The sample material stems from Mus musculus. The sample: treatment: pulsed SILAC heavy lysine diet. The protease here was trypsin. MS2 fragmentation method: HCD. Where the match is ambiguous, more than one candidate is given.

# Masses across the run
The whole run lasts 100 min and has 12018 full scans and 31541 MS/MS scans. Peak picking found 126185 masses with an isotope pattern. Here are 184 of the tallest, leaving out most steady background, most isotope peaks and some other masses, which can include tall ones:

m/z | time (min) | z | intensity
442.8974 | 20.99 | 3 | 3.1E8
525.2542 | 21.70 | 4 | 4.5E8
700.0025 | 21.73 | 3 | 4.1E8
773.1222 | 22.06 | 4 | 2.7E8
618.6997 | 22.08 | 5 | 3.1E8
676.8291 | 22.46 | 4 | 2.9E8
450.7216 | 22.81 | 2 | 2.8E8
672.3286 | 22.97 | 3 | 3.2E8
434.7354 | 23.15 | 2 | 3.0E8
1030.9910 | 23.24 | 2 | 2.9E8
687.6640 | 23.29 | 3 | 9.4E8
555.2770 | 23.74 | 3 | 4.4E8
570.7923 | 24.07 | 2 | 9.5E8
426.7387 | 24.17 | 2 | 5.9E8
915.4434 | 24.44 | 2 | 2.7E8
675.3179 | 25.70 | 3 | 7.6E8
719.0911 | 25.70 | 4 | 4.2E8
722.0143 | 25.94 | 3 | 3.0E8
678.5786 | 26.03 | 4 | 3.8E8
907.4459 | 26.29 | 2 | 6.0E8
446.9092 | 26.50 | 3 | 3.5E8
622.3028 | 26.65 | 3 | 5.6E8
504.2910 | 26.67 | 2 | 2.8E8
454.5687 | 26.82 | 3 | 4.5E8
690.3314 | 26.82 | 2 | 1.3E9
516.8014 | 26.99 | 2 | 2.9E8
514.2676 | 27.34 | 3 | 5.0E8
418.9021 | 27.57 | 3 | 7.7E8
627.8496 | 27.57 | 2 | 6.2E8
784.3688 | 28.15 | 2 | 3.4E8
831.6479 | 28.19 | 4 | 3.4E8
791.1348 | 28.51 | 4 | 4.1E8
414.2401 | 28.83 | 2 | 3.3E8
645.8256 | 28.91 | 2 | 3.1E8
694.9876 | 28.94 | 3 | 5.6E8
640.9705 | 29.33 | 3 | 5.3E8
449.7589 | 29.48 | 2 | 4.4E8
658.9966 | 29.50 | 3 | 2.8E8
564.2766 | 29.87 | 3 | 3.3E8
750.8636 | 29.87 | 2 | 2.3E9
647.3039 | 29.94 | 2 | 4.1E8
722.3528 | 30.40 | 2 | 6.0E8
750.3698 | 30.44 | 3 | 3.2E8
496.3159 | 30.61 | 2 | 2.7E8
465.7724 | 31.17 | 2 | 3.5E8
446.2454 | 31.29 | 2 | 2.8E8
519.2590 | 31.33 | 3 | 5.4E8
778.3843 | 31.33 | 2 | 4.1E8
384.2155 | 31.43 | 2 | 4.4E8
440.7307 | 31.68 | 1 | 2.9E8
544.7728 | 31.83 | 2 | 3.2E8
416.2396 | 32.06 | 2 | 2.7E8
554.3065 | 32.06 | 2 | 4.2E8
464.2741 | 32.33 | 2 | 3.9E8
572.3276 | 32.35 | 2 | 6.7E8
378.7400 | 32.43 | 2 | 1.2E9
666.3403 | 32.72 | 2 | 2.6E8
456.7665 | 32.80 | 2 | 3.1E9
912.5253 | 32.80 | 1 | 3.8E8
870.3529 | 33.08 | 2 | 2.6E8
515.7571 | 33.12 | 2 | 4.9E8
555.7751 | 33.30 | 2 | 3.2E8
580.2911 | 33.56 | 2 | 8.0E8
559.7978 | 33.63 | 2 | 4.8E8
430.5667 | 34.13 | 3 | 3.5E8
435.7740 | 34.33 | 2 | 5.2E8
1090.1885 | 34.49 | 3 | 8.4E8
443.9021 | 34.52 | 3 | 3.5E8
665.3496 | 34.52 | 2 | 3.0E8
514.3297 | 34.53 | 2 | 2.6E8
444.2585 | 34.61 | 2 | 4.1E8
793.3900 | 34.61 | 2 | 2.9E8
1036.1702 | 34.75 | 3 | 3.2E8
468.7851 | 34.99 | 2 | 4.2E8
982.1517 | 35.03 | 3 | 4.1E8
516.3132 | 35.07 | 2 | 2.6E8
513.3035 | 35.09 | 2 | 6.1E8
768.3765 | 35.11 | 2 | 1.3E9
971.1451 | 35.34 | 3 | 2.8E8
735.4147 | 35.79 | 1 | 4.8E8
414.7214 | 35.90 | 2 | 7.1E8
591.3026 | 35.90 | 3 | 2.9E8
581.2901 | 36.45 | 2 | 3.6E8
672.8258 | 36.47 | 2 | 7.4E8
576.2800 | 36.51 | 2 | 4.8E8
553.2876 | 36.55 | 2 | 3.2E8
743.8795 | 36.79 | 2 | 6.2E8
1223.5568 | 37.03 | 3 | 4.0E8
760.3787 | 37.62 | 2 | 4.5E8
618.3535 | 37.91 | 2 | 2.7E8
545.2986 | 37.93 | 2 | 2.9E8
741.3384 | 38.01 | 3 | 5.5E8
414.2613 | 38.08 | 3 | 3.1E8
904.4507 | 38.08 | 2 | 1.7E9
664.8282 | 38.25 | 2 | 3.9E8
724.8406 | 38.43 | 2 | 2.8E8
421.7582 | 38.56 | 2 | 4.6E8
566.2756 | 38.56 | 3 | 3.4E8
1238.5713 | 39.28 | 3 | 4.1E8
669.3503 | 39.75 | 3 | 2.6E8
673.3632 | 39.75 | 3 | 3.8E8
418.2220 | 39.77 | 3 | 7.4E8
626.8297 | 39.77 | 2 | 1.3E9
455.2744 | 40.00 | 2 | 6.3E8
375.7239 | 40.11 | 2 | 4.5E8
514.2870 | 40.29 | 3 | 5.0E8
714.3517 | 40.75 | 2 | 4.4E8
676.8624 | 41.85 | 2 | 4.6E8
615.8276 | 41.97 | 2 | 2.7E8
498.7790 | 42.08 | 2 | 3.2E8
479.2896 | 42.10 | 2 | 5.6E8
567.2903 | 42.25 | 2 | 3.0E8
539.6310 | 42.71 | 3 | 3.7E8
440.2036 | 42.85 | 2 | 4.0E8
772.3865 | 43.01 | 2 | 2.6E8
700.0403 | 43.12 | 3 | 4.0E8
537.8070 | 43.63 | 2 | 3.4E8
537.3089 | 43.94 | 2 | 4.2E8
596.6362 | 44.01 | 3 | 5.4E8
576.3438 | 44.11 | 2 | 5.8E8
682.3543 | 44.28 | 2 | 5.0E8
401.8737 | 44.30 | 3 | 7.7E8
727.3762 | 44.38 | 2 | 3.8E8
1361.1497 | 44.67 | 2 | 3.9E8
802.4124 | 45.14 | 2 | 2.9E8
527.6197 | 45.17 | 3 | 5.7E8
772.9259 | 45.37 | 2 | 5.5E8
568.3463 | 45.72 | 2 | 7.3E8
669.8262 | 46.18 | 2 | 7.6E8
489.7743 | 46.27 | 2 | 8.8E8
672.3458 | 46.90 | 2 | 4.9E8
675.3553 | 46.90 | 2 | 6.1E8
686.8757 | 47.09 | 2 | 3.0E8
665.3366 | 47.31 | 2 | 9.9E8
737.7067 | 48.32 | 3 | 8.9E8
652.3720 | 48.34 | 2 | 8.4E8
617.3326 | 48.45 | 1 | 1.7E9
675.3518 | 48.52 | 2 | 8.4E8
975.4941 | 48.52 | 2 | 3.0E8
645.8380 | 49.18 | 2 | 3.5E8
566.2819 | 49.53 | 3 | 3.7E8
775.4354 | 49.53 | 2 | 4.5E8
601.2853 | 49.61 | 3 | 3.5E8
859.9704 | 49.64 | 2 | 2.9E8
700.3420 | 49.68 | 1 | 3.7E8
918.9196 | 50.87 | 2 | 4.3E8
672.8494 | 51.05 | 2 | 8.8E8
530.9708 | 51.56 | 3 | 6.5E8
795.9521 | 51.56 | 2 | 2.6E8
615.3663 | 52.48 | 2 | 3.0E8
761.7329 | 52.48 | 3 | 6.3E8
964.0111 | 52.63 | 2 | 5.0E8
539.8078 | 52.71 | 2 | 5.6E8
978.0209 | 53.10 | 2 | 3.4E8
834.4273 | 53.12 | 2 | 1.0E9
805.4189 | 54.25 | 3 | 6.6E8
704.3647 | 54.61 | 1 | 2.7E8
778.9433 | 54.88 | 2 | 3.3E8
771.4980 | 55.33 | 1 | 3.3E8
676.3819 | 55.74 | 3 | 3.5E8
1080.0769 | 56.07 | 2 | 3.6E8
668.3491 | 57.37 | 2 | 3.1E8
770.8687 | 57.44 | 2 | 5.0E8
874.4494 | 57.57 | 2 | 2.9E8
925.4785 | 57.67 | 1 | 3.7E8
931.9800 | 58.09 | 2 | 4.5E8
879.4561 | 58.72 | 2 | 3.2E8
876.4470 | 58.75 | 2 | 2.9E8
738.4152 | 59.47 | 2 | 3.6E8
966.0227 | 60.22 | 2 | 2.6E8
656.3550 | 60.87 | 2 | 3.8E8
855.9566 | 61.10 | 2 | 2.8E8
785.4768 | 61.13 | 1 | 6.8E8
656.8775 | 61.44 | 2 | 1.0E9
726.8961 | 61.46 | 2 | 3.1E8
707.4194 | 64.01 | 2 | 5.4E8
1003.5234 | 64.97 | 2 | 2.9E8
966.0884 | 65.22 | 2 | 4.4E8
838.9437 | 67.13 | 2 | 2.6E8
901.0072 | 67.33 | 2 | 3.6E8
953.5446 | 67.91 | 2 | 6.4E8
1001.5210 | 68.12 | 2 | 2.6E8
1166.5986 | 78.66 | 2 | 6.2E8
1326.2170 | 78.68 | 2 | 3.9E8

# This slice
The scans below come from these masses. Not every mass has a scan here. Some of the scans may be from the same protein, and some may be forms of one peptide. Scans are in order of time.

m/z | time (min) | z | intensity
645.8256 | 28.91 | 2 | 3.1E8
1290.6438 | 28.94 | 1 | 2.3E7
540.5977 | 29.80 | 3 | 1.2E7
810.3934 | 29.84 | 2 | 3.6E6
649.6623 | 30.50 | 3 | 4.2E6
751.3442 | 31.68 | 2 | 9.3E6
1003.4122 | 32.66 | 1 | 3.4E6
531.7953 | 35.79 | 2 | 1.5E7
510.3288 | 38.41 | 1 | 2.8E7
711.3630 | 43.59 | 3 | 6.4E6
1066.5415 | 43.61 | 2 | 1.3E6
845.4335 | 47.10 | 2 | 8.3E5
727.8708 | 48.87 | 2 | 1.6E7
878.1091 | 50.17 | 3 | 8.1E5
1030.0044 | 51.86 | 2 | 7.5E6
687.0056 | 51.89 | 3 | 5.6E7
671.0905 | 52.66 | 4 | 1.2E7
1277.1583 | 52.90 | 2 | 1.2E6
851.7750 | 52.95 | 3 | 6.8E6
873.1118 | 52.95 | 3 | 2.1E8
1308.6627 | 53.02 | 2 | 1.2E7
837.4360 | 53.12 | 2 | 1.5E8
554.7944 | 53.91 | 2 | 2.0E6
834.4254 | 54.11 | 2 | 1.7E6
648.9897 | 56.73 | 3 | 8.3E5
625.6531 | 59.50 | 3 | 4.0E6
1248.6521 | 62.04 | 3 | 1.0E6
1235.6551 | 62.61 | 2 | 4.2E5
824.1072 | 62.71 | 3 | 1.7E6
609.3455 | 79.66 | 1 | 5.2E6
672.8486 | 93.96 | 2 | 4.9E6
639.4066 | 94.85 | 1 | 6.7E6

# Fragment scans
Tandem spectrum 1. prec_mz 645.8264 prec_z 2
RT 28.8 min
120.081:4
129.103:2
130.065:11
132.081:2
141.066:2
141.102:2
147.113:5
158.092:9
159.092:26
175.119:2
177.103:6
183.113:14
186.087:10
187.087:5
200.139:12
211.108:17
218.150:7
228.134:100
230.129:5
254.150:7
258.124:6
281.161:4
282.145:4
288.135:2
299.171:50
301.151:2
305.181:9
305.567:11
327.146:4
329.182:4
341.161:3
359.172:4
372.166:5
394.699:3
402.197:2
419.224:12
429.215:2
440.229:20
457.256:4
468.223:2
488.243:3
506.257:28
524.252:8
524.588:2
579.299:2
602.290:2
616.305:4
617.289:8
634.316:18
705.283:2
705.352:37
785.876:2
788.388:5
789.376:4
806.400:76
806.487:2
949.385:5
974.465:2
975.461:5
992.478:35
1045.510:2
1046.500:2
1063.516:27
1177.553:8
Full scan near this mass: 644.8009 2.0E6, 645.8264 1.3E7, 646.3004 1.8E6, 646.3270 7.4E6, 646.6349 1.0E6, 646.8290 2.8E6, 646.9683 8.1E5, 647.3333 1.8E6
Peak labels:
147.113,y1 +K
218.150,y2 +A
305.181,y3 +S
419.224,y4 +N
506.257,y5 +S
634.316,y6 +Q
705.352,y7 +A
806.400,y8 +T
992.478,y9 +W
1063.516,y10 +A
1177.553,y11 +N
228.134,b2 +IN
299.171,b3 +A
129.103,y1-H2O
402.197,y4-NH3
488.243,y5-H2O
616.305,y6-H2O
617.289,y6-NH3
788.388,y8-H2O
789.376,y8-NH3
394.699,y8-H2O++
974.465,y9-H2O
975.461,y9-NH3
1045.510,y10-H2O
211.108,b2-NH3
281.161,b3-H2O
282.145,b3-NH3
468.223,b4-NH3
200.139,a2
158.092,int(NA-CO)
186.087,int(NA)
230.129,int(AW-CO)
258.124,int(AW)
288.135,int(WT)
301.151,int(TAQ)
341.161,int(AWT-H2O)
359.172,int(AWT)
372.166,int(NAW)
159.092,Imm-W
1046.500,y10-H2O isotope
Candidate sequences:
1) INAWTAQSNSAK (prob. 99%)
From: Lactadherin (Mfge8, P21956)

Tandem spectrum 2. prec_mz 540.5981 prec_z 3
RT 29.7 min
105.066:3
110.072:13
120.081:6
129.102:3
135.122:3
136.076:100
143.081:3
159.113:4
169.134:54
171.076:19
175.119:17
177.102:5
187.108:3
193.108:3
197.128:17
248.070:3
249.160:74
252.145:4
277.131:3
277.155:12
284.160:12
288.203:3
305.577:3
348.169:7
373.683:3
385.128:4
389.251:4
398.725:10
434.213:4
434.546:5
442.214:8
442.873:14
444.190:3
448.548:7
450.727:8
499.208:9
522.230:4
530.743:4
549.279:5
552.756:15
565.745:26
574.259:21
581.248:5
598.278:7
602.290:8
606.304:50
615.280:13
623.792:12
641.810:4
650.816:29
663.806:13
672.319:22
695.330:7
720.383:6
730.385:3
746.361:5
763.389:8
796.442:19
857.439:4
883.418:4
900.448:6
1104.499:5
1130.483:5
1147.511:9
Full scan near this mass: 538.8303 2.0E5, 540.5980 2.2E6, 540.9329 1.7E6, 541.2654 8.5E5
Peak labels:
175.119,y1 +R
288.203,y2 +L
389.251,y3 +T
549.279,y4 +C(cam)
606.304,y5 +G
763.389,y6 +R(cit)
900.448,y7 +H
450.727,y7++
530.743,y8++ +C(cam)
1147.511,y9 +S
574.259,y9++
623.792,y10++ +V
672.319,y11++ +P
448.548,y11+++
277.155,b2 +LY
746.361,y6-NH3
373.683,y6-NH3++
883.418,y7-NH3
442.214,y7-NH3++
522.230,y8-NH3++
1130.483,y9-NH3
565.745,y9-NH3++
615.280,y10-NH3++
663.806,y11-NH3++
249.160,a2
159.113,int(VS-CO)
169.134,int(PV-CO)
187.108,int(VS)
197.128,int(PV)
248.070,int(SC(cam))
284.160,int(PVS)
385.128,int(SC(cam)H)
444.190,int(PVSC(cam))
581.248,int(PVSC(cam)H)
110.072,Imm-H
136.076,Imm-Y
Candidate sequences:
1) LYPVSC(cam)HR(cit)GC(cam)TLR (prob. 90%)
From: Lactadherin (Mfge8, P21956)

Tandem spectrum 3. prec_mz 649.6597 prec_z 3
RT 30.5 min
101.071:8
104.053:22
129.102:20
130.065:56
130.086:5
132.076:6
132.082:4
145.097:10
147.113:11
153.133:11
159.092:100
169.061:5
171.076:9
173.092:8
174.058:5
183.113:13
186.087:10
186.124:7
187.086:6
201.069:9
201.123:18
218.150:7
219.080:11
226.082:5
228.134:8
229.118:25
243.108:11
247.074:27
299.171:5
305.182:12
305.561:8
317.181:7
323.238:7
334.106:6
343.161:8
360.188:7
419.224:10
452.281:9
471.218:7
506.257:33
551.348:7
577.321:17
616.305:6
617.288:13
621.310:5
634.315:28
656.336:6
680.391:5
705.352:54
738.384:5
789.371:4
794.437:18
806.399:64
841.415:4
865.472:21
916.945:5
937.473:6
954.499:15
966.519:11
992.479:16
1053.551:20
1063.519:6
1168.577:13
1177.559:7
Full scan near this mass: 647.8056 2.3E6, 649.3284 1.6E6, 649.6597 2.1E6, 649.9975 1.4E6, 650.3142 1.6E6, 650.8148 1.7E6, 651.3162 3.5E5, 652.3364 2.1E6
Peak labels:
147.113,y1 +K
218.150,y2 +A
305.182,y3 +S
419.224,y4 +N
506.257,y5 +S
634.315,y6 +Q
705.352,y7 +A
806.399,y8 +T
992.479,y9 +W
1063.519,y10 +A
1177.559,y11 +N
738.384,y14++ +GKI
916.945,y17++ +DNQ
229.118,b2 +LD
343.161,b3 +N
471.218,b4 +Q
656.336,b6 +GK
954.499,b9 +INA
129.102,y1-H2O
130.086,y1-NH3
616.305,y6-H2O
617.288,y6-NH3
789.371,y8-NH3
937.473,b9-NH3
201.123,a2
145.097,int(TA-CO)
173.092,int(TA)
186.087,int(QG)
186.124,int(GK)
228.134,int(IN)
243.108,int(NQ)
299.171,int(INA)
101.071,Imm-Q
159.092,Imm-W
Candidate sequences:
1) LDNQGKINAWTAQSNSAK as its M+1 isotope (prob. 90%)
From: Lactadherin (Mfge8, P21956)

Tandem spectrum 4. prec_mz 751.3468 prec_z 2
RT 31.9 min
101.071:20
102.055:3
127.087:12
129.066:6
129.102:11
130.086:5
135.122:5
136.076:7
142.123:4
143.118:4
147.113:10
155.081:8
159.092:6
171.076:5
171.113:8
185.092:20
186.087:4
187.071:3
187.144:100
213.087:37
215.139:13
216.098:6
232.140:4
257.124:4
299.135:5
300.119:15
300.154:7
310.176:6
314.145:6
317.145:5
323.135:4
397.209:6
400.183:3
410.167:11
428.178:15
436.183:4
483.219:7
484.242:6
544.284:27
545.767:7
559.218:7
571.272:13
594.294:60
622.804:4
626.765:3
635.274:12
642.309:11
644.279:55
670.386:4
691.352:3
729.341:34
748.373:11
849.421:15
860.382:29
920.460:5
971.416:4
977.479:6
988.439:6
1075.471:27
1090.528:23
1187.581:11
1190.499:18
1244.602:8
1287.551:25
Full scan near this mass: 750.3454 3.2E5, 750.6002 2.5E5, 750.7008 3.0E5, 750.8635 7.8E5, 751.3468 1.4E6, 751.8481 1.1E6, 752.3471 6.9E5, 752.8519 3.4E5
Peak labels:
147.113,y1 +K
310.176,y2 +Y
397.209,y3 +S
484.242,y4 +S
571.272,y5 +S
729.341,y7 +SA
988.439,y9 +QM
1075.471,y10 +S
1190.499,y11 +D
1287.551,y12 +P
644.279,y12++
215.139,b2 +TI
642.309,b6
860.382,b8 +MS
129.102,y1-H2O
130.086,y1-NH3
971.416,y9-NH3
635.274,y12-H2O++
187.144,a2
185.092,int(PD-CO)
213.087,int(PD)
216.098,int(SQ)
300.119,int(PDS)
428.178,int(PDSQ)
559.218,int(PDSQM)
101.071,Imm-Q
136.076,Imm-Y
Candidate sequences:
1) TIPDSQMSASSSYK (prob. 99%)
From: Lactadherin (Mfge8, P21956)

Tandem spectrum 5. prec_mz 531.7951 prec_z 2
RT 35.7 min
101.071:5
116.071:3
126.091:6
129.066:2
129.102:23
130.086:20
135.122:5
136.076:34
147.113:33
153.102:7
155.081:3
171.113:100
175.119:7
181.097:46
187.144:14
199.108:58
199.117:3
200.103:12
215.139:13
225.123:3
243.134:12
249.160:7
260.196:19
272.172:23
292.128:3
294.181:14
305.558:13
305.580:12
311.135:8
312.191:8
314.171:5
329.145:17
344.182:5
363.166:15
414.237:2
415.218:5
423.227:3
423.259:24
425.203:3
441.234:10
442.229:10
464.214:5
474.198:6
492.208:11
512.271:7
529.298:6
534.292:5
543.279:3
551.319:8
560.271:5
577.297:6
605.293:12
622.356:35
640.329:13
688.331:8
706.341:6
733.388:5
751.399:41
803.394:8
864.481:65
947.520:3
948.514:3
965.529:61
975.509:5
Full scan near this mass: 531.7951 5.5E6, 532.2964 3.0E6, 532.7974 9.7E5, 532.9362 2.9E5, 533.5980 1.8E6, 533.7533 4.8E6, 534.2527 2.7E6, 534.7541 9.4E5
Peak labels:
147.113,y1 +K
260.196,y2 +I
423.259,y3 +Y
551.319,y4 +Q
622.356,y5 +A
751.399,y6 +E
864.481,y7 +L
965.529,y8 +T
199.108,b2 +PT
312.191,b3 +L
441.234,b4 +E
512.271,b5 +A
640.329,b6 +Q
803.394,b7 +Y
129.102,y1-H2O
130.086,y1-NH3
534.292,y4-NH3
733.388,y6-H2O
947.520,y8-H2O
181.097,b2-H2O
294.181,b3-H2O
423.227,b4-H2O
171.113,a2
187.144,int(TL-CO)
200.103,int(AQ)
215.139,int(TL)
225.123,int(LE-H2O)
243.134,int(LE)
292.128,int(QY)
311.135,int(EAQ-H2O)
314.171,int(LEA)
329.145,int(EAQ)
344.182,int(TLE)
363.166,int(AQY)
415.218,int(TLEA)
442.229,int(LEAQ)
492.208,int(EAQY)
101.071,Imm-Q
136.076,Imm-Y
948.514,y8-H2O isotope
Candidate sequences:
1) PTLEAQYIK (prob. 99%)
From: Lactadherin (Mfge8, P21956)

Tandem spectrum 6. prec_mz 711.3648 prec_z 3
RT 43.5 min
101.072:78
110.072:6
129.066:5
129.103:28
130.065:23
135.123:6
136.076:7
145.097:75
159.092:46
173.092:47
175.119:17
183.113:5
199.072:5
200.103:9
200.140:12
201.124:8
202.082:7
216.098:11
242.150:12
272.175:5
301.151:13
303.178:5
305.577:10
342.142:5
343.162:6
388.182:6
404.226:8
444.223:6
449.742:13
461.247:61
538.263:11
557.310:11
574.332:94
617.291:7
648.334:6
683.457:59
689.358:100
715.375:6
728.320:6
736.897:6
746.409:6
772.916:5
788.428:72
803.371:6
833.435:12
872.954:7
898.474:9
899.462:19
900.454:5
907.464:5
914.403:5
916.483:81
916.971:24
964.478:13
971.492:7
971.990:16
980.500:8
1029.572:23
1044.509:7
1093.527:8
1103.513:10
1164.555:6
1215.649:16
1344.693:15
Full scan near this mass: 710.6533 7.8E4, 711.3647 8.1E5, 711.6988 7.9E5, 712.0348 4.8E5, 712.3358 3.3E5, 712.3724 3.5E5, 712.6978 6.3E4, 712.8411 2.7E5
Peak labels:
175.119,y1 +R
303.178,y2 +Q
404.226,y3 +T
461.247,y4 +G
574.332,y5 +L
689.358,y6 +D
788.428,y7 +V
916.483,y8 +Q
1029.572,y9 +L
1215.649,y10 +W
736.897,y12++ +KE
872.954,y15++ +NSA
980.500,y17++ +QS
173.092,b2 +TA
301.151,b3 +Q
388.182,b4 +S
1103.513,b10
444.223,y4-NH3
557.310,y5-NH3
898.474,y8-H2O
899.462,y8-NH3
449.742,y8-H2O++
907.464,y16-H2O++
971.492,y17-H2O++
971.990,y17-NH3++
145.097,a2
200.103,int(AQ)
200.140,int(AK)
202.082,int(SN)
216.098,int(QS)
242.150,int(LQ)
343.162,int(QVD)
101.072,Imm-Q
159.092,Imm-W
900.454,y8-NH3 isotope
Candidate sequences:
1) TAQSNSAKEWLQVDLGTQR (prob. 99%)
From: Lactadherin (Mfge8, P21956)

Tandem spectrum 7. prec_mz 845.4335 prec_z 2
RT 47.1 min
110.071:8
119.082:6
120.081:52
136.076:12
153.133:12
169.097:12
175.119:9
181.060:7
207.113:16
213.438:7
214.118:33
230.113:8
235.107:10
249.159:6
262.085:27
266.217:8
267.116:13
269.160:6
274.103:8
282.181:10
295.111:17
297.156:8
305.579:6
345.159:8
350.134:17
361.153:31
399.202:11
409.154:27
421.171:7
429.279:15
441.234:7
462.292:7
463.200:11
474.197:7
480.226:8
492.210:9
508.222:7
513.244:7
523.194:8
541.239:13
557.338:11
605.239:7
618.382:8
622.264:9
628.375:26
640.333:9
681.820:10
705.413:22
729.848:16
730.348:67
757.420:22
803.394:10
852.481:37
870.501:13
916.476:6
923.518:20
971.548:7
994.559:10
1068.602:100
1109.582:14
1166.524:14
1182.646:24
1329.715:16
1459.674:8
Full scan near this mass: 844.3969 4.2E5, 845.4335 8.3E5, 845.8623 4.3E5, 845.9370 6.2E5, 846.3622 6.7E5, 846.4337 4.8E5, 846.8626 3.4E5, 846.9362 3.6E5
Peak labels:
153.133,y1 +K(+6)
266.217,y2 +I
429.279,y3 +Y
557.338,y4 +Q
628.375,y5 +A
757.420,y6 +E
870.501,y7 +L
971.548,y8 +T
1068.602,y9 +P
1182.646,y10 +N
1329.715,y11 +F
214.118,b2 +VN
361.153,b3 +M(ox)
508.222,b4 +F
622.264,b5 +N
297.156,b3-CH4SO
605.239,b5-NH3
480.226,a4
262.085,int(NM(ox))
267.116,int(M(ox)F-CO)
295.111,int(M(ox)F)
409.154,int(NM(ox)F)
441.234,int(PTLE)
492.210,int(EAQY)
523.194,int(NM(ox)FN)
640.333,int(PTLEAQ)
120.081,Imm-F
136.076,Imm-Y
Candidate sequences:
1) VNM(ox)FNPTLEAQYIK(+6) (prob. 99%)
From: Lactadherin (Mfge8, P21956)

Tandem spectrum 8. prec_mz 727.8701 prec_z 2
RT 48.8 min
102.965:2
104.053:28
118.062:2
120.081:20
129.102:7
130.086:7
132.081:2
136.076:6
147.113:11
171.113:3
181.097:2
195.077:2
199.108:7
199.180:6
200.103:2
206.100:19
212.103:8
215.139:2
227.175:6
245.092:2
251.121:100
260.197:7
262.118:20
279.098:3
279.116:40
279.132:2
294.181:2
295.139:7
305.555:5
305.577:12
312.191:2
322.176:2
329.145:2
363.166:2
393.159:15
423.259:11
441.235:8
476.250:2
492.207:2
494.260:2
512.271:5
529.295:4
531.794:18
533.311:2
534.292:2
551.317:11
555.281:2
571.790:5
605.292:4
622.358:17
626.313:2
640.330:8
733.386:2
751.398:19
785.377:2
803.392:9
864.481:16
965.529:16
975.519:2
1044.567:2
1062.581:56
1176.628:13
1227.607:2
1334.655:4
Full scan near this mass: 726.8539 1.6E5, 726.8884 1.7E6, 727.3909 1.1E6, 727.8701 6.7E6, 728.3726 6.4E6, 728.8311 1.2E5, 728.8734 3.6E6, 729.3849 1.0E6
Against scan 5, the neutral mass is about 392.15 Da heavier. Shared peaks include that scan's y1, y2, y3, y4, y5, y6, y7 and y8.
Peak labels:
147.113,y1 +K
260.197,y2 +I
423.259,y3 +Y
551.317,y4 +Q
622.358,y5 +A
751.398,y6 +E
864.481,y7 +L
965.529,y8 +T
1062.581,y9 +P
531.794,y9++
1176.628,y10 +N
279.116,b2 +MF
393.159,b3 +N
129.102,y1-H2O
130.086,y1-NH3
533.311,y4-H2O
534.292,y4-NH3
733.386,y6-H2O
1044.567,y9-H2O
251.121,a2
171.113,int(PT-CO)
181.097,int(PT-H2O)
199.108,int(PT)
200.103,int(AQ)
212.103,int(NP)
215.139,int(TL)
262.118,int(FN)
294.181,int(PTL-H2O)
312.191,int(PTL)
329.145,int(EAQ)
363.166,int(AQY)
441.235,int(PTLE)
476.250,int(AQYI)
492.207,int(EAQY)
512.271,int(PTLEA)
640.330,int(PTLEAQ)
104.053,Imm-M
120.081,Imm-F
136.076,Imm-Y
Candidate sequences:
1) MFNPTLEAQYIK (prob. 99%)
From: Lactadherin (Mfge8, P21956)

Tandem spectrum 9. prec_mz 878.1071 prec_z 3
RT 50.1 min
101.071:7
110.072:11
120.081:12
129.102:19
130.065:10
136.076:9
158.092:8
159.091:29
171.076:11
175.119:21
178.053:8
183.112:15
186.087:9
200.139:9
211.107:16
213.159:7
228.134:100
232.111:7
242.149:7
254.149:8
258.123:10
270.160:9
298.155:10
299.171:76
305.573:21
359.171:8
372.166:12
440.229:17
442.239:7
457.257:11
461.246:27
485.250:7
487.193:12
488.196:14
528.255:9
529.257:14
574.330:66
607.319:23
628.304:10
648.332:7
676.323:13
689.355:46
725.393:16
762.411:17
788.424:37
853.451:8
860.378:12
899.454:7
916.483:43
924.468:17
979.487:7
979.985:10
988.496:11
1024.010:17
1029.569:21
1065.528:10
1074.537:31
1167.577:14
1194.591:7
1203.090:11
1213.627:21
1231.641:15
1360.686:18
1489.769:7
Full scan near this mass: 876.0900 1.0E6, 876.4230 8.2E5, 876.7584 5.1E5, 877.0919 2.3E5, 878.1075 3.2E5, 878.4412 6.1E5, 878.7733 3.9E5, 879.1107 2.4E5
Compared with scan 6, the neutral mass is about 500.23 Da heavier. The peaks in common include scan 6's y1, y4, y5, y6, y7, y8 and y9.
Peak labels:
175.119,y1 +R
461.246,y4 +GTQ
574.330,y5 +L
689.355,y6 +D
788.424,y7 +V
916.483,y8 +Q
1029.569,y9 +L
1231.641,y10 +W(ox)
1360.686,y11 +E
924.468,y16++
988.496,y17++ +Q
1024.010,y18++ +A
1074.537,y19++ +T
1167.577,y20++ +W
1203.090,y21++ +A
228.134,b2 +IN
299.171,b3 +A
485.250,b4 +W
158.092,y1-NH3
899.454,y8-NH3
1213.627,y10-H2O
607.319,y10-H2O++
979.487,y17-H2O++
979.985,y17-NH3++
1065.528,y19-H2O++
1194.591,y21-NH3++
211.107,b2-NH3
628.304,b12-NH3++
200.139,a2
457.257,a4
186.087,int(NA)
242.149,int(LQ)
258.123,int(AW)
359.171,int(AWT)
372.166,int(NAW)
101.071,Imm-Q
159.091,Imm-W
Candidate sequences:
1) INAWTAQSNSAKEW(ox)LQVDLGTQR (prob. 90%)
From: Lactadherin (Mfge8, P21956)

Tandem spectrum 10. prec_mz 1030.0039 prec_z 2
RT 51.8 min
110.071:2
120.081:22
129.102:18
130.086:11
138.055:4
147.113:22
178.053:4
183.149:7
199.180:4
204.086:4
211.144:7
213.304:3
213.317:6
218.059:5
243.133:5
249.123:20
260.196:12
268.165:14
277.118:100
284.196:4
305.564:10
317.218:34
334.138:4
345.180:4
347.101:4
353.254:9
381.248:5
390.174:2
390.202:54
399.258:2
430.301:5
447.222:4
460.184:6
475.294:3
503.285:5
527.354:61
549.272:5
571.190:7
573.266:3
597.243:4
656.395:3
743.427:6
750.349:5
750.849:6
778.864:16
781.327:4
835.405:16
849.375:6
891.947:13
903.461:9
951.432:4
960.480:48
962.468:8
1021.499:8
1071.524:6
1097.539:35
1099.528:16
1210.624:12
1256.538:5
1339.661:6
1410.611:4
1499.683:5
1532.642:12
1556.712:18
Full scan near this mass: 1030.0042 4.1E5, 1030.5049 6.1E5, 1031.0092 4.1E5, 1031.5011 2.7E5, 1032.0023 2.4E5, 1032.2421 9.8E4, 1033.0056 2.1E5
Peak labels:
147.113,y1 +K
260.196,y2 +L
317.218,y3 +G
430.301,y4 +L
527.354,y5 +P
656.395,y6 +E
743.427,y7 +S
903.461,y8 +C(cam)
960.480,y9 +G
1097.539,y10 +H
549.272,y10++
1210.624,y11 +L
1339.661,y12 +E
1499.683,y13 +C(cam)
750.349,y13++
1556.712,y14 +G
778.864,y14++
835.405,y15++ +L
891.947,y16++ +L
277.118,b2 +FE
390.202,b3 +L
503.285,b4 +L
849.375,b7 +GC(cam)E
962.468,b8 +L
1099.528,b9 +H
1532.642,b13
129.102,y1-H2O
130.086,y1-NH3
249.123,a2
475.294,a4
1071.524,a9
1021.499,parent-NH3++
183.149,int(PL-CO)
211.144,int(PL)
218.059,int(GC(cam))
243.133,int(EL)
268.165,int(PLG)
284.196,int(LLG)
347.101,int(GC(cam)E)
381.248,int(PLGL)
460.184,int(LGC(cam)E)
110.071,Imm-H
120.081,Imm-F
750.849,y13++ isotope
Candidate sequences:
1) FELLGC(cam)ELHGC(cam)SEPLGLK (prob. 99%)
From: Lactadherin (Mfge8, P21956)

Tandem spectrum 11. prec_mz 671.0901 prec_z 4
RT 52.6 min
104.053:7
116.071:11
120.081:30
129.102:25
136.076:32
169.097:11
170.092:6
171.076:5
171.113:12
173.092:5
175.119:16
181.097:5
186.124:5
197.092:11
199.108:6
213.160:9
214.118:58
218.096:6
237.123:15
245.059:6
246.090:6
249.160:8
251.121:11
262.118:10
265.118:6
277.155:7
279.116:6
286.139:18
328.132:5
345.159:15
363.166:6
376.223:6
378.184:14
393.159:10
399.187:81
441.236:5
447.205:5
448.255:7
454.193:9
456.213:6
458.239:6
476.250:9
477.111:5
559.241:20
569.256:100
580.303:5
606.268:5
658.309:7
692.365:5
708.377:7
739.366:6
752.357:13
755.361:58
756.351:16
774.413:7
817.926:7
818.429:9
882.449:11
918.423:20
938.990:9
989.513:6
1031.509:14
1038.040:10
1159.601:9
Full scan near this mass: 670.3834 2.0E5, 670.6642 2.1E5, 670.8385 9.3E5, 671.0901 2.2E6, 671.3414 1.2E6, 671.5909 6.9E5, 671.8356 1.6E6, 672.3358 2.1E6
Peak labels:
175.119,y1 +R
559.241,y4 +SC(cam)H
658.309,y5 +V
755.361,y6 +P
378.184,y6++
918.423,y7 +Y
1031.509,y8 +L
1159.601,y9 +K
580.303,y9++
817.926,y13++
882.449,y14++ +E
938.990,y15++ +L
989.513,y16++ +T
1038.040,y17++ +P
692.365,y17+++
214.118,b2 +VN
345.159,b3 +M
606.268,b5 +FN
454.193,y3-H2O
197.092,b2-NH3
328.132,b3-NH3
186.124,a2
171.113,int(PT-CO)
181.097,int(PT-H2O)
199.108,int(PT)
218.096,int(NM-CO)
246.090,int(NM)
249.160,int(YI-CO)
251.121,int(MF-CO)
262.118,int(FN)
277.155,int(YI)
279.116,int(MF)
363.166,int(AQY)
393.159,int(NMF)
441.236,int(PTLE)
476.250,int(AQYI)
104.053,Imm-M
120.081,Imm-F
136.076,Imm-Y
818.429,y13++ isotope
Candidate sequences:
1) VNMFNPTLEAQYIKLYPVSC(cam)HR as its M+1 isotope (prob. 90%)
From: Lactadherin (Mfge8, P21956)

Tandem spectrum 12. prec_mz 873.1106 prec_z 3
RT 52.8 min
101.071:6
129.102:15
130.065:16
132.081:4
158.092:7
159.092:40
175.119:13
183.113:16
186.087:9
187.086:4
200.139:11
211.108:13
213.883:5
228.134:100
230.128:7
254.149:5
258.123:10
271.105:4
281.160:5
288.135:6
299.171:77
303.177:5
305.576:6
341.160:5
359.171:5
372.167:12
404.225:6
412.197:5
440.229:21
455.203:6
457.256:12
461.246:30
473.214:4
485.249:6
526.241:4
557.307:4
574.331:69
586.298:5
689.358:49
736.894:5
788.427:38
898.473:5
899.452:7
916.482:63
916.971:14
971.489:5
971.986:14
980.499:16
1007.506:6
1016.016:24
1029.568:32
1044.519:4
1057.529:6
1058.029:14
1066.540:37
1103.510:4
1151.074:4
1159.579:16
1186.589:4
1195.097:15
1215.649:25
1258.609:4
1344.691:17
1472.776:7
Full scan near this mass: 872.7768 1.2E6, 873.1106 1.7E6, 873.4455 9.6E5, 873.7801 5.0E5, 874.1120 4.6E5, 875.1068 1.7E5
Peak labels:
175.119,y1 +R
303.177,y2 +Q
404.225,y3 +T
461.246,y4 +G
574.331,y5 +L
689.358,y6 +D
788.427,y7 +V
916.482,y8 +Q
1029.568,y9 +L
1215.649,y10 +W
1344.691,y11 +E
1472.776,y12 +K
736.894,y12++
980.499,y17++
1016.016,y18++ +A
1066.540,y19++ +T
1159.579,y20++ +W
1195.097,y21++ +A
228.134,b2 +IN
299.171,b3 +A
485.249,b4 +W
586.298,b5 +T
158.092,y1-NH3
557.307,y5-NH3
898.473,y8-H2O
899.452,y8-NH3
971.489,y17-H2O++
971.986,y17-NH3++
1007.506,y18-NH3++
1057.529,y19-H2O++
1058.029,y19-NH3++
1151.074,y20-NH3++
1186.589,y21-NH3++
211.108,b2-NH3
281.160,b3-H2O
200.139,a2
457.256,a4
186.087,int(NA)
230.128,int(AW-CO)
258.123,int(AW)
288.135,int(WT)
341.160,int(AWT-H2O)
359.171,int(AWT)
372.167,int(NAW)
473.214,int(NAWT)
101.071,Imm-Q
159.092,Imm-W
Candidate sequences:
1) INAWTAQSNSAKEWLQVDLGTQR as its M+1 isotope (prob. 90%)
From: Lactadherin (Mfge8, P21956)

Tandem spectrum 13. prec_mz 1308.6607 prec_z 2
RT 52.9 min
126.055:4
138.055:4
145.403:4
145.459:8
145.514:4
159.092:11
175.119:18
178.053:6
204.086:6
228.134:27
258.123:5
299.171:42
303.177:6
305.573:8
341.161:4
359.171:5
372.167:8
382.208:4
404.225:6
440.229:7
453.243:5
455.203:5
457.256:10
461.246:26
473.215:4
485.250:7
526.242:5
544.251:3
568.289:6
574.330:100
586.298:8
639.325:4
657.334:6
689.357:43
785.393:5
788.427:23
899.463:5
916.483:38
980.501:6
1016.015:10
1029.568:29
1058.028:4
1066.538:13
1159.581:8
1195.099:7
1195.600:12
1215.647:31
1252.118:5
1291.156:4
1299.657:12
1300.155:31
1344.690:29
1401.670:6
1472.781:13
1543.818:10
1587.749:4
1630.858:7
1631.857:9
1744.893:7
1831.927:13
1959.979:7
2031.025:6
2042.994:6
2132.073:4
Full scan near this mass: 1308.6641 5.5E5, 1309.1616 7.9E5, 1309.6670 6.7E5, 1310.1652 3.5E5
Relative to scan 9, the neutral mass is about 15.99 Da lighter. The peaks in common include scan 9's b4, y1, y4, y5, y6, y7, y8 and y9. Moved by the same mass, divided by the ion's charge: scan 9's y10 to 1215.647, y11 to 1344.690, y17++ to 980.501, y18++ to 1016.015, y19++ to 1066.538.
Peak labels:
175.119,y1 +R
303.177,y2 +Q
404.225,y3 +T
461.246,y4 +G
574.330,y5 +L
689.357,y6 +D
788.427,y7 +V
916.483,y8 +Q
1029.568,y9 +L
1215.647,y10 +W
1344.690,y11 +E
1472.781,y12 +K
1543.818,y13 +A
1630.858,y14 +S
1744.893,y15 +N
1831.927,y16 +S
1959.979,y17 +Q
980.501,y17++
2031.025,y18 +A
1016.015,y18++
2132.073,y19 +T
1066.538,y19++
1159.581,y20++ +W
1195.099,y21++ +A
1252.118,y22++ +N
228.134,b2 +IN
299.171,b3 +A
485.250,b4 +W
586.298,b5 +T
657.334,b6 +A
785.393,b7 +Q
1401.670,b13
1587.749,b14 +W
2042.994,b18
899.463,y8-NH3
1058.028,y19-NH3++
568.289,b5-H2O
639.325,b6-H2O
457.256,a4
1299.657,parent-H2O++
1300.155,parent-NH3++
258.123,int(AW)
341.161,int(AWT-H2O)
359.171,int(AWT)
372.167,int(NAW)
473.215,int(NAWT)
159.092,Imm-W
1195.600,y21++ isotope
1631.857,y14 isotope
Candidate sequences:
1) INAWTAQSNSAKEWLQVDLGTQR (prob. 99%)
From: Lactadherin (Mfge8, P21956)

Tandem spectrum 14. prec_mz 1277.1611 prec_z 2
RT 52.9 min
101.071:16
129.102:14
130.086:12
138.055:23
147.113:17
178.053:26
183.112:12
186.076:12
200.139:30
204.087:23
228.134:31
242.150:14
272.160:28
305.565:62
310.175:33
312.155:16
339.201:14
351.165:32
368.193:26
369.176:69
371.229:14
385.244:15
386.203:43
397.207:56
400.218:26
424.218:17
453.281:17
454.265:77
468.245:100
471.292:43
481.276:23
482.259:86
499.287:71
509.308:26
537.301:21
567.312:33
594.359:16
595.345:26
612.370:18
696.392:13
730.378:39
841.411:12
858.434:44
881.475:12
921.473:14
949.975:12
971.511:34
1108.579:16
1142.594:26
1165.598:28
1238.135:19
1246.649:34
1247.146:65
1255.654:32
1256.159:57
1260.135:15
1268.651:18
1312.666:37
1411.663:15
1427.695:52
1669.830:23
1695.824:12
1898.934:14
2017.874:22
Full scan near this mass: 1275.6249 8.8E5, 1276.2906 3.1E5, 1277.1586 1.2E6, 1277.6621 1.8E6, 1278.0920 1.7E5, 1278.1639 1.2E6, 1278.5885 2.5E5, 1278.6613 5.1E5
Peak labels:
147.113,y1 +K
310.175,y2 +Y
397.207,y3 +S
468.245,y4 +A
567.312,y5 +V
730.378,y6 +Y
858.434,y7 +Q
971.511,y8 +I
1108.579,y9 +H
1165.598,y10 +G
1312.666,y11 +F
1427.695,y12 +D
228.134,b2 +QV
386.203,b4 +TG
499.287,b5 +I
612.370,b6 +I
129.102,y1-H2O
130.086,y1-NH3
841.411,y7-NH3
312.155,b3-NH3
368.193,b4-H2O
369.176,b4-NH3
481.276,b5-H2O
482.259,b5-NH3
594.359,b6-H2O
595.345,b6-NH3
696.392,b7-NH3
881.475,b9-NH3
101.071,a1
200.139,a2
471.292,a5
1268.651,parent-NH3++
242.150,int(IQ)
272.160,int(TGI)
371.229,int(VTGI)
385.244,int(TGII)
400.218,int(ITQG)
Candidate sequences:
1) QVTGIITQGAR(cit)DFGHIQYVASYK (prob. 90%)
From: Lactadherin (Mfge8, P21956)

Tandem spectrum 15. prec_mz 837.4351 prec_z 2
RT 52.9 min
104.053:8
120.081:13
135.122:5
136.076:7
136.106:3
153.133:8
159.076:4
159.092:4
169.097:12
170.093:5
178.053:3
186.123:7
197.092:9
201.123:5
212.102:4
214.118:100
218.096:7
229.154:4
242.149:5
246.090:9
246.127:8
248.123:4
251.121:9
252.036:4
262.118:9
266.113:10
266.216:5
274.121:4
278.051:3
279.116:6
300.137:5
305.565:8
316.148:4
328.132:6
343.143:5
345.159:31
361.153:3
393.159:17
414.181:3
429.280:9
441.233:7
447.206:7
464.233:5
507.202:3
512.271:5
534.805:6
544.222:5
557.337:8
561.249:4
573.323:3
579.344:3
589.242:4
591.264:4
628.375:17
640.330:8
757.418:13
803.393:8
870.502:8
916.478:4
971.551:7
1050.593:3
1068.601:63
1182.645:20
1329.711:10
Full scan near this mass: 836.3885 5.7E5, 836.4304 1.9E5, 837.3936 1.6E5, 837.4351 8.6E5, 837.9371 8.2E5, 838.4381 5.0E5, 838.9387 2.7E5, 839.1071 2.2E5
Compared with scan 7, the neutral mass is about 16.00 Da lighter. The peaks in common include scan 7's y4, y5, y6, y7, y8, y9, y10 and y11. Moved by the same mass: that scan's b3 to 345.159.
Peak labels:
153.133,y1 +K(+6)
266.216,y2 +I
429.280,y3 +Y
557.337,y4 +Q
628.375,y5 +A
757.418,y6 +E
870.502,y7 +L
971.551,y8 +T
1068.601,y9 +P
534.805,y9++
1182.645,y10 +N
1329.711,y11 +F
214.118,b2 +VN
345.159,b3 +M
135.122,y1-H2O
136.106,y1-NH3
1050.593,y9-H2O
197.092,b2-NH3
328.132,b3-NH3
589.242,b5-NH3
186.123,a2
212.102,int(NP)
218.096,int(NM-CO)
246.090,int(NM)
251.121,int(MF-CO)
262.118,int(FN)
279.116,int(MF)
393.159,int(NMF)
441.233,int(PTLE)
507.202,int(NMFN)
512.271,int(PTLEA)
640.330,int(PTLEAQ)
104.053,Imm-M
120.081,Imm-F
136.076,Imm-Y
Candidate sequences:
1) VNMFNPTLEAQYIK(+6) (prob. 99%)
From: Lactadherin (Mfge8, P21956)

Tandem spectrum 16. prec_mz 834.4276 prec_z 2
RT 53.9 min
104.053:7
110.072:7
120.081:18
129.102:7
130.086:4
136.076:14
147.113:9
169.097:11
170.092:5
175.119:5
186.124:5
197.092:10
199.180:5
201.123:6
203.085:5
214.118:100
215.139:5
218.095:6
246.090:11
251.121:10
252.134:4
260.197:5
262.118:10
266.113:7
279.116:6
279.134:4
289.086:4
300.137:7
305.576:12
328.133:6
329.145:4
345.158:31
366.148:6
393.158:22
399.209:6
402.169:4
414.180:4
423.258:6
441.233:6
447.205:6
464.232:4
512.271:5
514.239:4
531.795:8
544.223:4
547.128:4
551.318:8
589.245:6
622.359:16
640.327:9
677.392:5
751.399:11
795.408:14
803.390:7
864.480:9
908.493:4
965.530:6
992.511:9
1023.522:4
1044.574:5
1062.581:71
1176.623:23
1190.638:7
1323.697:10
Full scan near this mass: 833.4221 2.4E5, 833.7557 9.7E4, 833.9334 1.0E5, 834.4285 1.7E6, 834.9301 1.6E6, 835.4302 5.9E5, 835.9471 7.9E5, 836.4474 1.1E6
Against scan 15, the neutral mass is about 6.02 Da lighter. Recurring here: that scan's b2 and b3. Moved by the same mass: that scan's y1 to 147.113, y2 to 260.197, y3 to 423.258, y4 to 551.318, y5 to 622.359.
Peak labels:
147.113,y1 +K
260.197,y2 +I
423.258,y3 +Y
551.318,y4 +Q
622.359,y5 +A
751.399,y6 +E
864.480,y7 +L
965.530,y8 +T
1062.581,y9 +P
531.795,y9++
1176.623,y10 +N
1323.697,y11 +F
214.118,b2 +VN
345.158,b3 +M
129.102,y1-H2O
130.086,y1-NH3
1044.574,y9-H2O
197.092,b2-NH3
328.133,b3-NH3
589.245,b5-NH3
186.124,a2
215.139,int(TL)
218.095,int(NM-CO)
246.090,int(NM)
251.121,int(MF-CO)
262.118,int(FN)
279.116,int(MF)
329.145,int(EAQ)
393.158,int(NMF)
441.233,int(PTLE)
512.271,int(PTLEA)
640.327,int(PTLEAQ)
104.053,Imm-M
120.081,Imm-F
136.076,Imm-Y
Candidate sequences:
1) VNMFNPTLEAQYIK (prob. 99%)
From: Lactadherin (Mfge8, P21956)

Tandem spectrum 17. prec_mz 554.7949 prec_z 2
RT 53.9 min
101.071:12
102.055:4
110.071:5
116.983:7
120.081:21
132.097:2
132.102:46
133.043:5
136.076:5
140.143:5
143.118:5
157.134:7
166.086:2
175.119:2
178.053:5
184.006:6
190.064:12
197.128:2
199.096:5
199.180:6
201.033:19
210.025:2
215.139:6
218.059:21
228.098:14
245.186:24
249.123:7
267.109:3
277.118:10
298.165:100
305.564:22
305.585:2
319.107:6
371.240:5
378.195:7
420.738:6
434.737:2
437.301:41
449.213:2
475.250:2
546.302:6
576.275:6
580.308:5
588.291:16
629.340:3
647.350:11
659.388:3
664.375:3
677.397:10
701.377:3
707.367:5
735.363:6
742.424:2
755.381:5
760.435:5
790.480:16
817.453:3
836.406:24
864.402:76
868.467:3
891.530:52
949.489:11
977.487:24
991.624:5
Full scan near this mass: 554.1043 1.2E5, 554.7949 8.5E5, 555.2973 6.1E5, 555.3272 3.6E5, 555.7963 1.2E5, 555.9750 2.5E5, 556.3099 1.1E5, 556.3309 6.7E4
Peak labels:
132.102,y1 +L
245.186,y2 +L
677.397,y5 +RFE
790.480,y6 +L
891.530,y7 +T
218.059,b2 +GC(cam)
319.107,b3 +T
588.291,b5 +LR
735.363,b6 +F
864.402,b7 +E
977.487,b8 +L
659.388,y5-H2O
190.064,a2
707.367,a6
836.406,a7
949.489,a8
197.128,int(TL-H2O)
215.139,int(TL)
249.123,int(FE-CO)
277.118,int(FE)
371.240,int(TLR)
546.302,int(LRFE)
102.055,Imm-E
120.081,Imm-F
133.043,Imm-C(cam)
Candidate sequences:
1) GC(cam)TLRFELL (prob. 99%)
From: Lactadherin (Mfge8, P21956)

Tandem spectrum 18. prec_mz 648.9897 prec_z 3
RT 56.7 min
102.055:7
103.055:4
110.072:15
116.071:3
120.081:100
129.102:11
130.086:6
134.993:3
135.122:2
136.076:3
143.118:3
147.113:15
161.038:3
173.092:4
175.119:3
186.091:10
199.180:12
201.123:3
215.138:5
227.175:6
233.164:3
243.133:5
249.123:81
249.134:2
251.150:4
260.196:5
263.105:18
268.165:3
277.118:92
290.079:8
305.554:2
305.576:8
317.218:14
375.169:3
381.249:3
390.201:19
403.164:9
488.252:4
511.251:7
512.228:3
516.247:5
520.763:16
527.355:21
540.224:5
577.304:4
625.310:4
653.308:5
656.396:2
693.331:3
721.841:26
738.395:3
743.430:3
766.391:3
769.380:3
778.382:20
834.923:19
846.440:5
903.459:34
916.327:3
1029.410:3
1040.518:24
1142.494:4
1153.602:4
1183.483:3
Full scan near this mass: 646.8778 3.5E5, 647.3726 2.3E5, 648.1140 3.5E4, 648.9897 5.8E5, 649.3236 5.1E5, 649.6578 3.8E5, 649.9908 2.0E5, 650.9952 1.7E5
Relative to scan 10, this peptide measures about 114.05 Da lighter. Shared peaks include scan 10's b2, b3, y1, y2, y3, y5, y6 and y7. Moved by the same mass, divided by the ion's charge: that scan's y9 to 846.440 (y8 here), y13++ to 693.331, y14++ to 721.841, y15++ to 778.382, y16++ to 834.923.
Peak labels:
147.113,y1 +K
260.196,y2 +L
317.218,y3 +G
527.355,y5 +PL
656.396,y6 +E
743.430,y7 +S
846.440,y8 +C
903.459,y9 +G
1040.518,y10 +H
520.763,y10++
1153.602,y11 +L
577.304,y11++
693.331,y13++ +CE
721.841,y14++ +G
778.382,y15++ +L
834.923,y16++ +L
277.118,b2 +FE
390.201,b3 +L
129.102,y1-H2O
130.086,y1-NH3
769.380,y15-H2O++
249.123,a2
161.038,int(GC)
199.180,int(LL-CO)
215.138,int(EL-CO)
227.175,int(LL)
243.133,int(EL)
251.150,int(LH)
268.165,int(PLG)
290.079,int(GCE)
381.249,int(PLGL)
403.164,int(LGCE)
102.055,Imm-E
110.072,Imm-H
120.081,Imm-F
Candidate sequences:
1) FELLGCELHGCSEPLGLK (prob. 99%)
From: Lactadherin (Mfge8, P21956)

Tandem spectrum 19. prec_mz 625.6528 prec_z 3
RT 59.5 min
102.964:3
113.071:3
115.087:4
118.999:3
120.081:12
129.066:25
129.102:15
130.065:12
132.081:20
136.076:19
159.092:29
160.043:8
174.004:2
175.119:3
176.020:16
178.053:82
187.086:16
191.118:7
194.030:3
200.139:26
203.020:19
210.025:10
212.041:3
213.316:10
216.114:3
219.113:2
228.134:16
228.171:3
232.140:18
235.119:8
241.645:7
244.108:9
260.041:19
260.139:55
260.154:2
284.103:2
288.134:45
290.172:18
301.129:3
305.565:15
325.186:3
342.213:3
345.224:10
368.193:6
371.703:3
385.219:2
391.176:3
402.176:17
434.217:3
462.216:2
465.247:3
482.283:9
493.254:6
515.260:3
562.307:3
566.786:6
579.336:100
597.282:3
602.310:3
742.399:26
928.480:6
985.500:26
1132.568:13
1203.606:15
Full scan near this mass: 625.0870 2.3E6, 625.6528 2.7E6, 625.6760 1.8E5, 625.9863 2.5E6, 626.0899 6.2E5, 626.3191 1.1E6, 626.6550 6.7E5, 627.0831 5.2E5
Peak labels:
175.119,y1 +R
232.140,y2 +G
345.224,y3 +L
482.283,y4 +H
241.645,y4++
579.336,y5 +P
290.172,y5++
742.399,y6 +Y
371.703,y6++
928.480,y7 +W
985.500,y8 +G
493.254,y8++
1132.568,y9 +F
566.786,y9++
1203.606,y10 +A
602.310,y10++
288.134,b2 +TW
562.307,y5-NH3
260.139,a2
191.118,int(AF-CO)
216.114,int(GW-CO)
219.113,int(AF)
235.119,int(PH)
244.108,int(GW)
385.219,int(N(deam)LR)
391.176,int(FGW)
462.216,int(AFGW)
120.081,Imm-F
136.076,Imm-Y
159.092,Imm-W
Candidate sequences:
1) TWN(deam)LRAFGWYPHLGR (prob. 65%)
2) TWNLRAFGWYPHLGR as its M+1 isotope (prob. 25%)
Either deamidation, or the instrument picked a heavier isotope.
From: Lactadherin (Mfge8, P21956)

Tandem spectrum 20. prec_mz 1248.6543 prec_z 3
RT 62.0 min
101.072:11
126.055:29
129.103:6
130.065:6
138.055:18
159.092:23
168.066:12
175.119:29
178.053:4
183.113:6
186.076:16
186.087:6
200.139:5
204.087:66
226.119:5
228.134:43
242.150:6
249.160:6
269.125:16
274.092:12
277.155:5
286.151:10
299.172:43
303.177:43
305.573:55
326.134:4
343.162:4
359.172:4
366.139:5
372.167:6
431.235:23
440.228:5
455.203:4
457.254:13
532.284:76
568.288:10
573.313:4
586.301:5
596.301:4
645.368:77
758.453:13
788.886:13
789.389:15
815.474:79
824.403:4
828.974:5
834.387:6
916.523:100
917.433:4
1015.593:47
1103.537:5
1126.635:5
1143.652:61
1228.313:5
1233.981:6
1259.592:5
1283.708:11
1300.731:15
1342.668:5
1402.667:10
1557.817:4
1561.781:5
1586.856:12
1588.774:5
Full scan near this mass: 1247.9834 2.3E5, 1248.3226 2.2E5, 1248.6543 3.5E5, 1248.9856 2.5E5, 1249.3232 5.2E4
Peak labels:
175.119,y1 +R
303.177,y3 +GA
431.235,y4 +Q
532.284,y5 +T
645.368,y6 +I
758.453,y7 +I
815.474,y8 +G
916.523,y9 +T
1015.593,y10 +V
1143.652,y11 +Q
228.134,b2 +IN
299.172,b3 +A
586.301,b5 +WT
1402.667,b13
286.151,y3-NH3
568.288,b5-H2O
200.139,a2
186.087,int(NA)
242.150,int(LQ)
343.162,int(QVD)
359.172,int(AWT)
372.167,int(NAW)
101.072,Imm-Q
159.092,Imm-W
Candidate sequences:
1) INAWTAQSN(deam)SAKEWLQVDLGTQRQVTGIITQGAR as its M+2 isotope (prob. 40%)
2) INAWTAQSNSAKEWLQVDLGTQRQVTGIITQGAR as its M+3 isotope (prob. 20%)
3) INAWTAQ(deam)SNSAKEWLQVDLGTQRQVTGIITQGAR as its M+2 isotope (prob. 10%)
4) INAWTAQSNSAKEWLQVDLGTQRQ(deam)VTGIITQGAR as its M+2 isotope (prob. 10%)
Either deamidation, or the instrument picked a heavier isotope.
From: Lactadherin (Mfge8, P21956), if the peptide is right

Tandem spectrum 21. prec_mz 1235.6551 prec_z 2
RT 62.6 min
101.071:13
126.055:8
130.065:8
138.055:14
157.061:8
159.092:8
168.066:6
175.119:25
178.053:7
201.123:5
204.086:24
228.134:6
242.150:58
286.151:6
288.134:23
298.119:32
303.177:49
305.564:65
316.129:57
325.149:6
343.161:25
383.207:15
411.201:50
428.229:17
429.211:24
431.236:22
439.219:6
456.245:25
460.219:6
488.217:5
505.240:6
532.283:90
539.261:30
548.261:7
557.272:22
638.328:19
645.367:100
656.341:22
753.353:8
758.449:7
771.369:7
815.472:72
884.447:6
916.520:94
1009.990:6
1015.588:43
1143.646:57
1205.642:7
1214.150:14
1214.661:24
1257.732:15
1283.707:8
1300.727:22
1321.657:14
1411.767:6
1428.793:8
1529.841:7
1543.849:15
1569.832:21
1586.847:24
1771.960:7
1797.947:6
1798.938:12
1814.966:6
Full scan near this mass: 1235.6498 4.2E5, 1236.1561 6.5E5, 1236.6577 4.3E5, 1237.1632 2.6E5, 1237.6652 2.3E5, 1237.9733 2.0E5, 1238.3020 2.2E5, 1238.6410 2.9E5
Peak labels:
175.119,y1 +R
303.177,y3 +GA
431.236,y4 +Q
532.283,y5 +T
645.367,y6 +I
758.449,y7 +I
815.472,y8 +G
916.520,y9 +T
1015.588,y10 +V
1143.646,y11 +Q
1300.727,y12 +R(cit)
1428.793,y13 +Q
1529.841,y14 +T
1586.847,y15 +G
1814.966,y17 +DL
316.129,b2 +EW
429.211,b3 +L
557.272,b4 +Q
656.341,b5 +V
771.369,b6 +D
884.447,b7 +L
286.151,y3-NH3
1283.707,y12-NH3
1411.767,y13-NH3
1569.832,y15-NH3
1797.947,y17-NH3
298.119,b2-H2O
411.201,b3-H2O
539.261,b4-H2O
638.328,b5-H2O
753.353,b6-H2O
288.134,a2
201.123,int(VT)
228.134,int(QV)
242.150,int(LQ)
343.161,int(QVD)
428.229,int(WLQ)
456.245,int(LQVD)
101.071,Imm-Q
159.092,Imm-W
Candidate sequences:
1) EWLQVDLGTQR(cit)QVTGIITQGAR (prob. 90%)
From: Lactadherin (Mfge8, P21956)

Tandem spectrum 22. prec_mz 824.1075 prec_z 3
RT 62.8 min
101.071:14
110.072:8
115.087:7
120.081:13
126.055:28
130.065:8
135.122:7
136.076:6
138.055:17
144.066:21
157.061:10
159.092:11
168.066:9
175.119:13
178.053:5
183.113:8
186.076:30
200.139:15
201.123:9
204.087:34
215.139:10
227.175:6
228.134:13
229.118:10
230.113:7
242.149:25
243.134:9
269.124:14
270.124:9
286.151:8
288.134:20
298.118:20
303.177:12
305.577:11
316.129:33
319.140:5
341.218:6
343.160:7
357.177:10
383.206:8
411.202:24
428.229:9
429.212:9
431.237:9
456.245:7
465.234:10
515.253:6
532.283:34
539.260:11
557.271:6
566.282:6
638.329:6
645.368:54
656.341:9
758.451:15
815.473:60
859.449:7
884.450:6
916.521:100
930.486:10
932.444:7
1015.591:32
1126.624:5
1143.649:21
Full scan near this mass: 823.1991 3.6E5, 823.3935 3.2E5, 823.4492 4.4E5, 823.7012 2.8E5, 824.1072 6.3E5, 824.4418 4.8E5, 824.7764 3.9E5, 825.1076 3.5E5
Same neutral mass as scan 21, at another charge and at about the same time. A modification may sit on another residue here, which would move the fragments between the two sites. Shared peaks include that scan's y4, y5, y6, y7, y8, y9, y10 and y11.
Peak labels:
175.119,y1 +R
303.177,y3 +GA
431.237,y4 +Q
532.283,y5 +T
645.368,y6 +I
758.451,y7 +I
815.473,y8 +G
916.521,y9 +T
1015.591,y10 +V
1143.649,y11 +Q
316.129,b2 +EW
429.212,b3 +L
557.271,b4 +Q
656.341,b5 +V
884.450,b7 +DL
286.151,y3-NH3
515.253,y5-NH3
1126.624,y11-NH3
298.118,b2-H2O
411.202,b3-H2O
539.260,b4-H2O
638.329,b5-H2O
288.134,a2
183.113,int(VT-H2O)
200.139,int(QV-CO)
201.123,int(VT)
215.139,int(IT)
227.175,int(II)
228.134,int(QV)
229.118,int(DL)
230.113,int(TQ)
242.149,int(LQ)
341.218,int(LQV)
343.160,int(QVD)
428.229,int(WLQ)
456.245,int(LQVD)
101.071,Imm-Q
159.092,Imm-W
Candidate sequences:
1) EWLQVDLGTQ(deam)RQVTGIITQGAR (prob. 50%)
2) EWLQVDLGTQRQ(deam)VTGIITQGAR (prob. 25%)
3) EWLQVDLGTQRQVTGIITQGAR as its M+1 isotope (prob. 15%)
Either deamidation, or the instrument picked a heavier isotope.
From: Lactadherin (Mfge8, P21956)

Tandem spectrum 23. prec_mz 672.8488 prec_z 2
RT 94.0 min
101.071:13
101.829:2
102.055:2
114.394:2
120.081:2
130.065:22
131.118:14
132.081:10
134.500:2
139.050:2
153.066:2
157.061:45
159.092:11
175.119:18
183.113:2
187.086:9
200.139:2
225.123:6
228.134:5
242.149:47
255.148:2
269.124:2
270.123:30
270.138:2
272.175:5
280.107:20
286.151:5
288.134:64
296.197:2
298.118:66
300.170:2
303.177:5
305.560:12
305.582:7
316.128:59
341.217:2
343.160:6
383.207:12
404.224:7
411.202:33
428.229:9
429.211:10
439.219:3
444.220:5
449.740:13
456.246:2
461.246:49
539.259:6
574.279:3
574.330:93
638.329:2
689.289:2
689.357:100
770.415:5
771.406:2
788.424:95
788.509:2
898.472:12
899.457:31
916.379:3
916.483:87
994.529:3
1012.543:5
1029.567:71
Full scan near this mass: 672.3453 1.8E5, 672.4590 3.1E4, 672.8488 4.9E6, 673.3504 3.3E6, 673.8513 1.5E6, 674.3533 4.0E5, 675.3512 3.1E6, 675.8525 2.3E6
Compared with scan 6, the neutral mass is about 787.39 Da lighter. Shared peaks include that scan's y2, y3, y4, y5, y6, y7, y8 and y9. Shifted by that mass: that scan's b10 to 316.128 (b2 here).
Peak labels:
175.119,y1 +R
303.177,y2 +Q
404.224,y3 +T
461.246,y4 +G
574.330,y5 +L
689.357,y6 +D
788.424,y7 +V
916.483,y8 +Q
1029.567,y9 +L
316.128,b2 +EW
429.211,b3 +L
286.151,y2-NH3
444.220,y4-NH3
770.415,y7-H2O
898.472,y8-H2O
899.457,y8-NH3
449.740,y8-H2O++
1012.543,y9-NH3
298.118,b2-H2O
411.202,b3-H2O
539.259,b4-H2O
638.329,b5-H2O
102.055,a1
288.134,a2
200.139,int(QV-CO)
228.134,int(QV)
242.149,int(LQ)
272.175,int(WL-CO)
300.170,int(WL)
341.217,int(LQV)
343.160,int(QVD)
428.229,int(WLQ)
456.246,int(LQVD)
101.071,Imm-Q
159.092,Imm-W
771.406,y7-H2O isotope
Candidate sequences:
1) EWLQVDLGTQR (prob. 99%)
From: Lactadherin (Mfge8, P21956)

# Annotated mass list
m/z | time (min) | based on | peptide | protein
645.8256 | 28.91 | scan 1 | INAWTAQSNSAK | Mfge8
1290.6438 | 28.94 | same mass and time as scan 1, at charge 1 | INAWTAQSNSAK | Mfge8
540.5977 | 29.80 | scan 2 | LYPVSC(cam)HR(cit)GC(cam)TLR | Mfge8
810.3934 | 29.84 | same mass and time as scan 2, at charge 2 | LYPVSC(cam)HR(cit)GC(cam)TLR | Mfge8
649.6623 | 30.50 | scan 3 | LDNQGKINAWTAQSNSAK as its M+1 isotope | Mfge8
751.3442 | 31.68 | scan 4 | TIPDSQMSASSSYK | Mfge8
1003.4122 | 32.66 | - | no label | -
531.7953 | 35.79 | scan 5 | PTLEAQYIK | Mfge8
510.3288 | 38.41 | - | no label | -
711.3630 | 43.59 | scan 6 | TAQSNSAKEWLQVDLGTQR | Mfge8
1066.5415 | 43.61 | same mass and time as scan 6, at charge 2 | TAQSNSAKEWLQVDLGTQR | Mfge8
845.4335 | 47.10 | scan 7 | VNM(ox)FNPTLEAQYIK(+6) | Mfge8
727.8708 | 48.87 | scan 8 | MFNPTLEAQYIK | Mfge8
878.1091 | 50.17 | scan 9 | INAWTAQSNSAKEW(ox)LQVDLGTQR | Mfge8
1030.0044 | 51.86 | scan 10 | FELLGC(cam)ELHGC(cam)SEPLGLK | Mfge8
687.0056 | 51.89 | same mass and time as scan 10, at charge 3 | FELLGC(cam)ELHGC(cam)SEPLGLK | Mfge8
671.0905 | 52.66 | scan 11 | VNMFNPTLEAQYIKLYPVSC(cam)HR as its M+1 isotope | Mfge8
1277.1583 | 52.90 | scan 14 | QVTGIITQGAR(cit)DFGHIQYVASYK | Mfge8
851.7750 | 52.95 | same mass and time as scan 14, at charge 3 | QVTGIITQGAR(cit)DFGHIQYVASYK | Mfge8
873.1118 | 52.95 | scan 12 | INAWTAQSNSAKEWLQVDLGTQR as its M+1 isotope | Mfge8
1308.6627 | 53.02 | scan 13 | INAWTAQSNSAKEWLQVDLGTQR | Mfge8
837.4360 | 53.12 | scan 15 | VNMFNPTLEAQYIK(+6) | Mfge8
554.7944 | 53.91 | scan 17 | GC(cam)TLRFELL | Mfge8
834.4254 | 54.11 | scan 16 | VNMFNPTLEAQYIK | Mfge8
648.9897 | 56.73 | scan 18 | FELLGCELHGCSEPLGLK | Mfge8
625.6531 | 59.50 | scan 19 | TWN(deam)LRAFGWYPHLGR (uncertain) | Mfge8
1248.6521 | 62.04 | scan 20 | INAWTAQSN(deam)SAKEWLQVDLGTQRQVTGIITQGAR as its M+2 isotope (only a guess) | Mfge8, if the peptide is right
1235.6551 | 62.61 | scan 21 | EWLQVDLGTQR(cit)QVTGIITQGAR | Mfge8
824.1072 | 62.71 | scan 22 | EWLQVDLGTQ(deam)RQVTGIITQGAR (uncertain) | Mfge8
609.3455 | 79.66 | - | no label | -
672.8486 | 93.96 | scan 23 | EWLQVDLGTQR | Mfge8
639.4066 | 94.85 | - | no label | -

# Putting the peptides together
- Scans 1, 2, 3, 4, 5, 6, 7, 8, 9, 10, 11, 12, 13, 14, 15, 16, 17, 18, 19, 21, 22 and 23: 16 peptides of Lactadherin (Mfge8, P21956). These scans cover residues 271-315 and 318-398 of its 463 residues. Scan 20 may belong here too.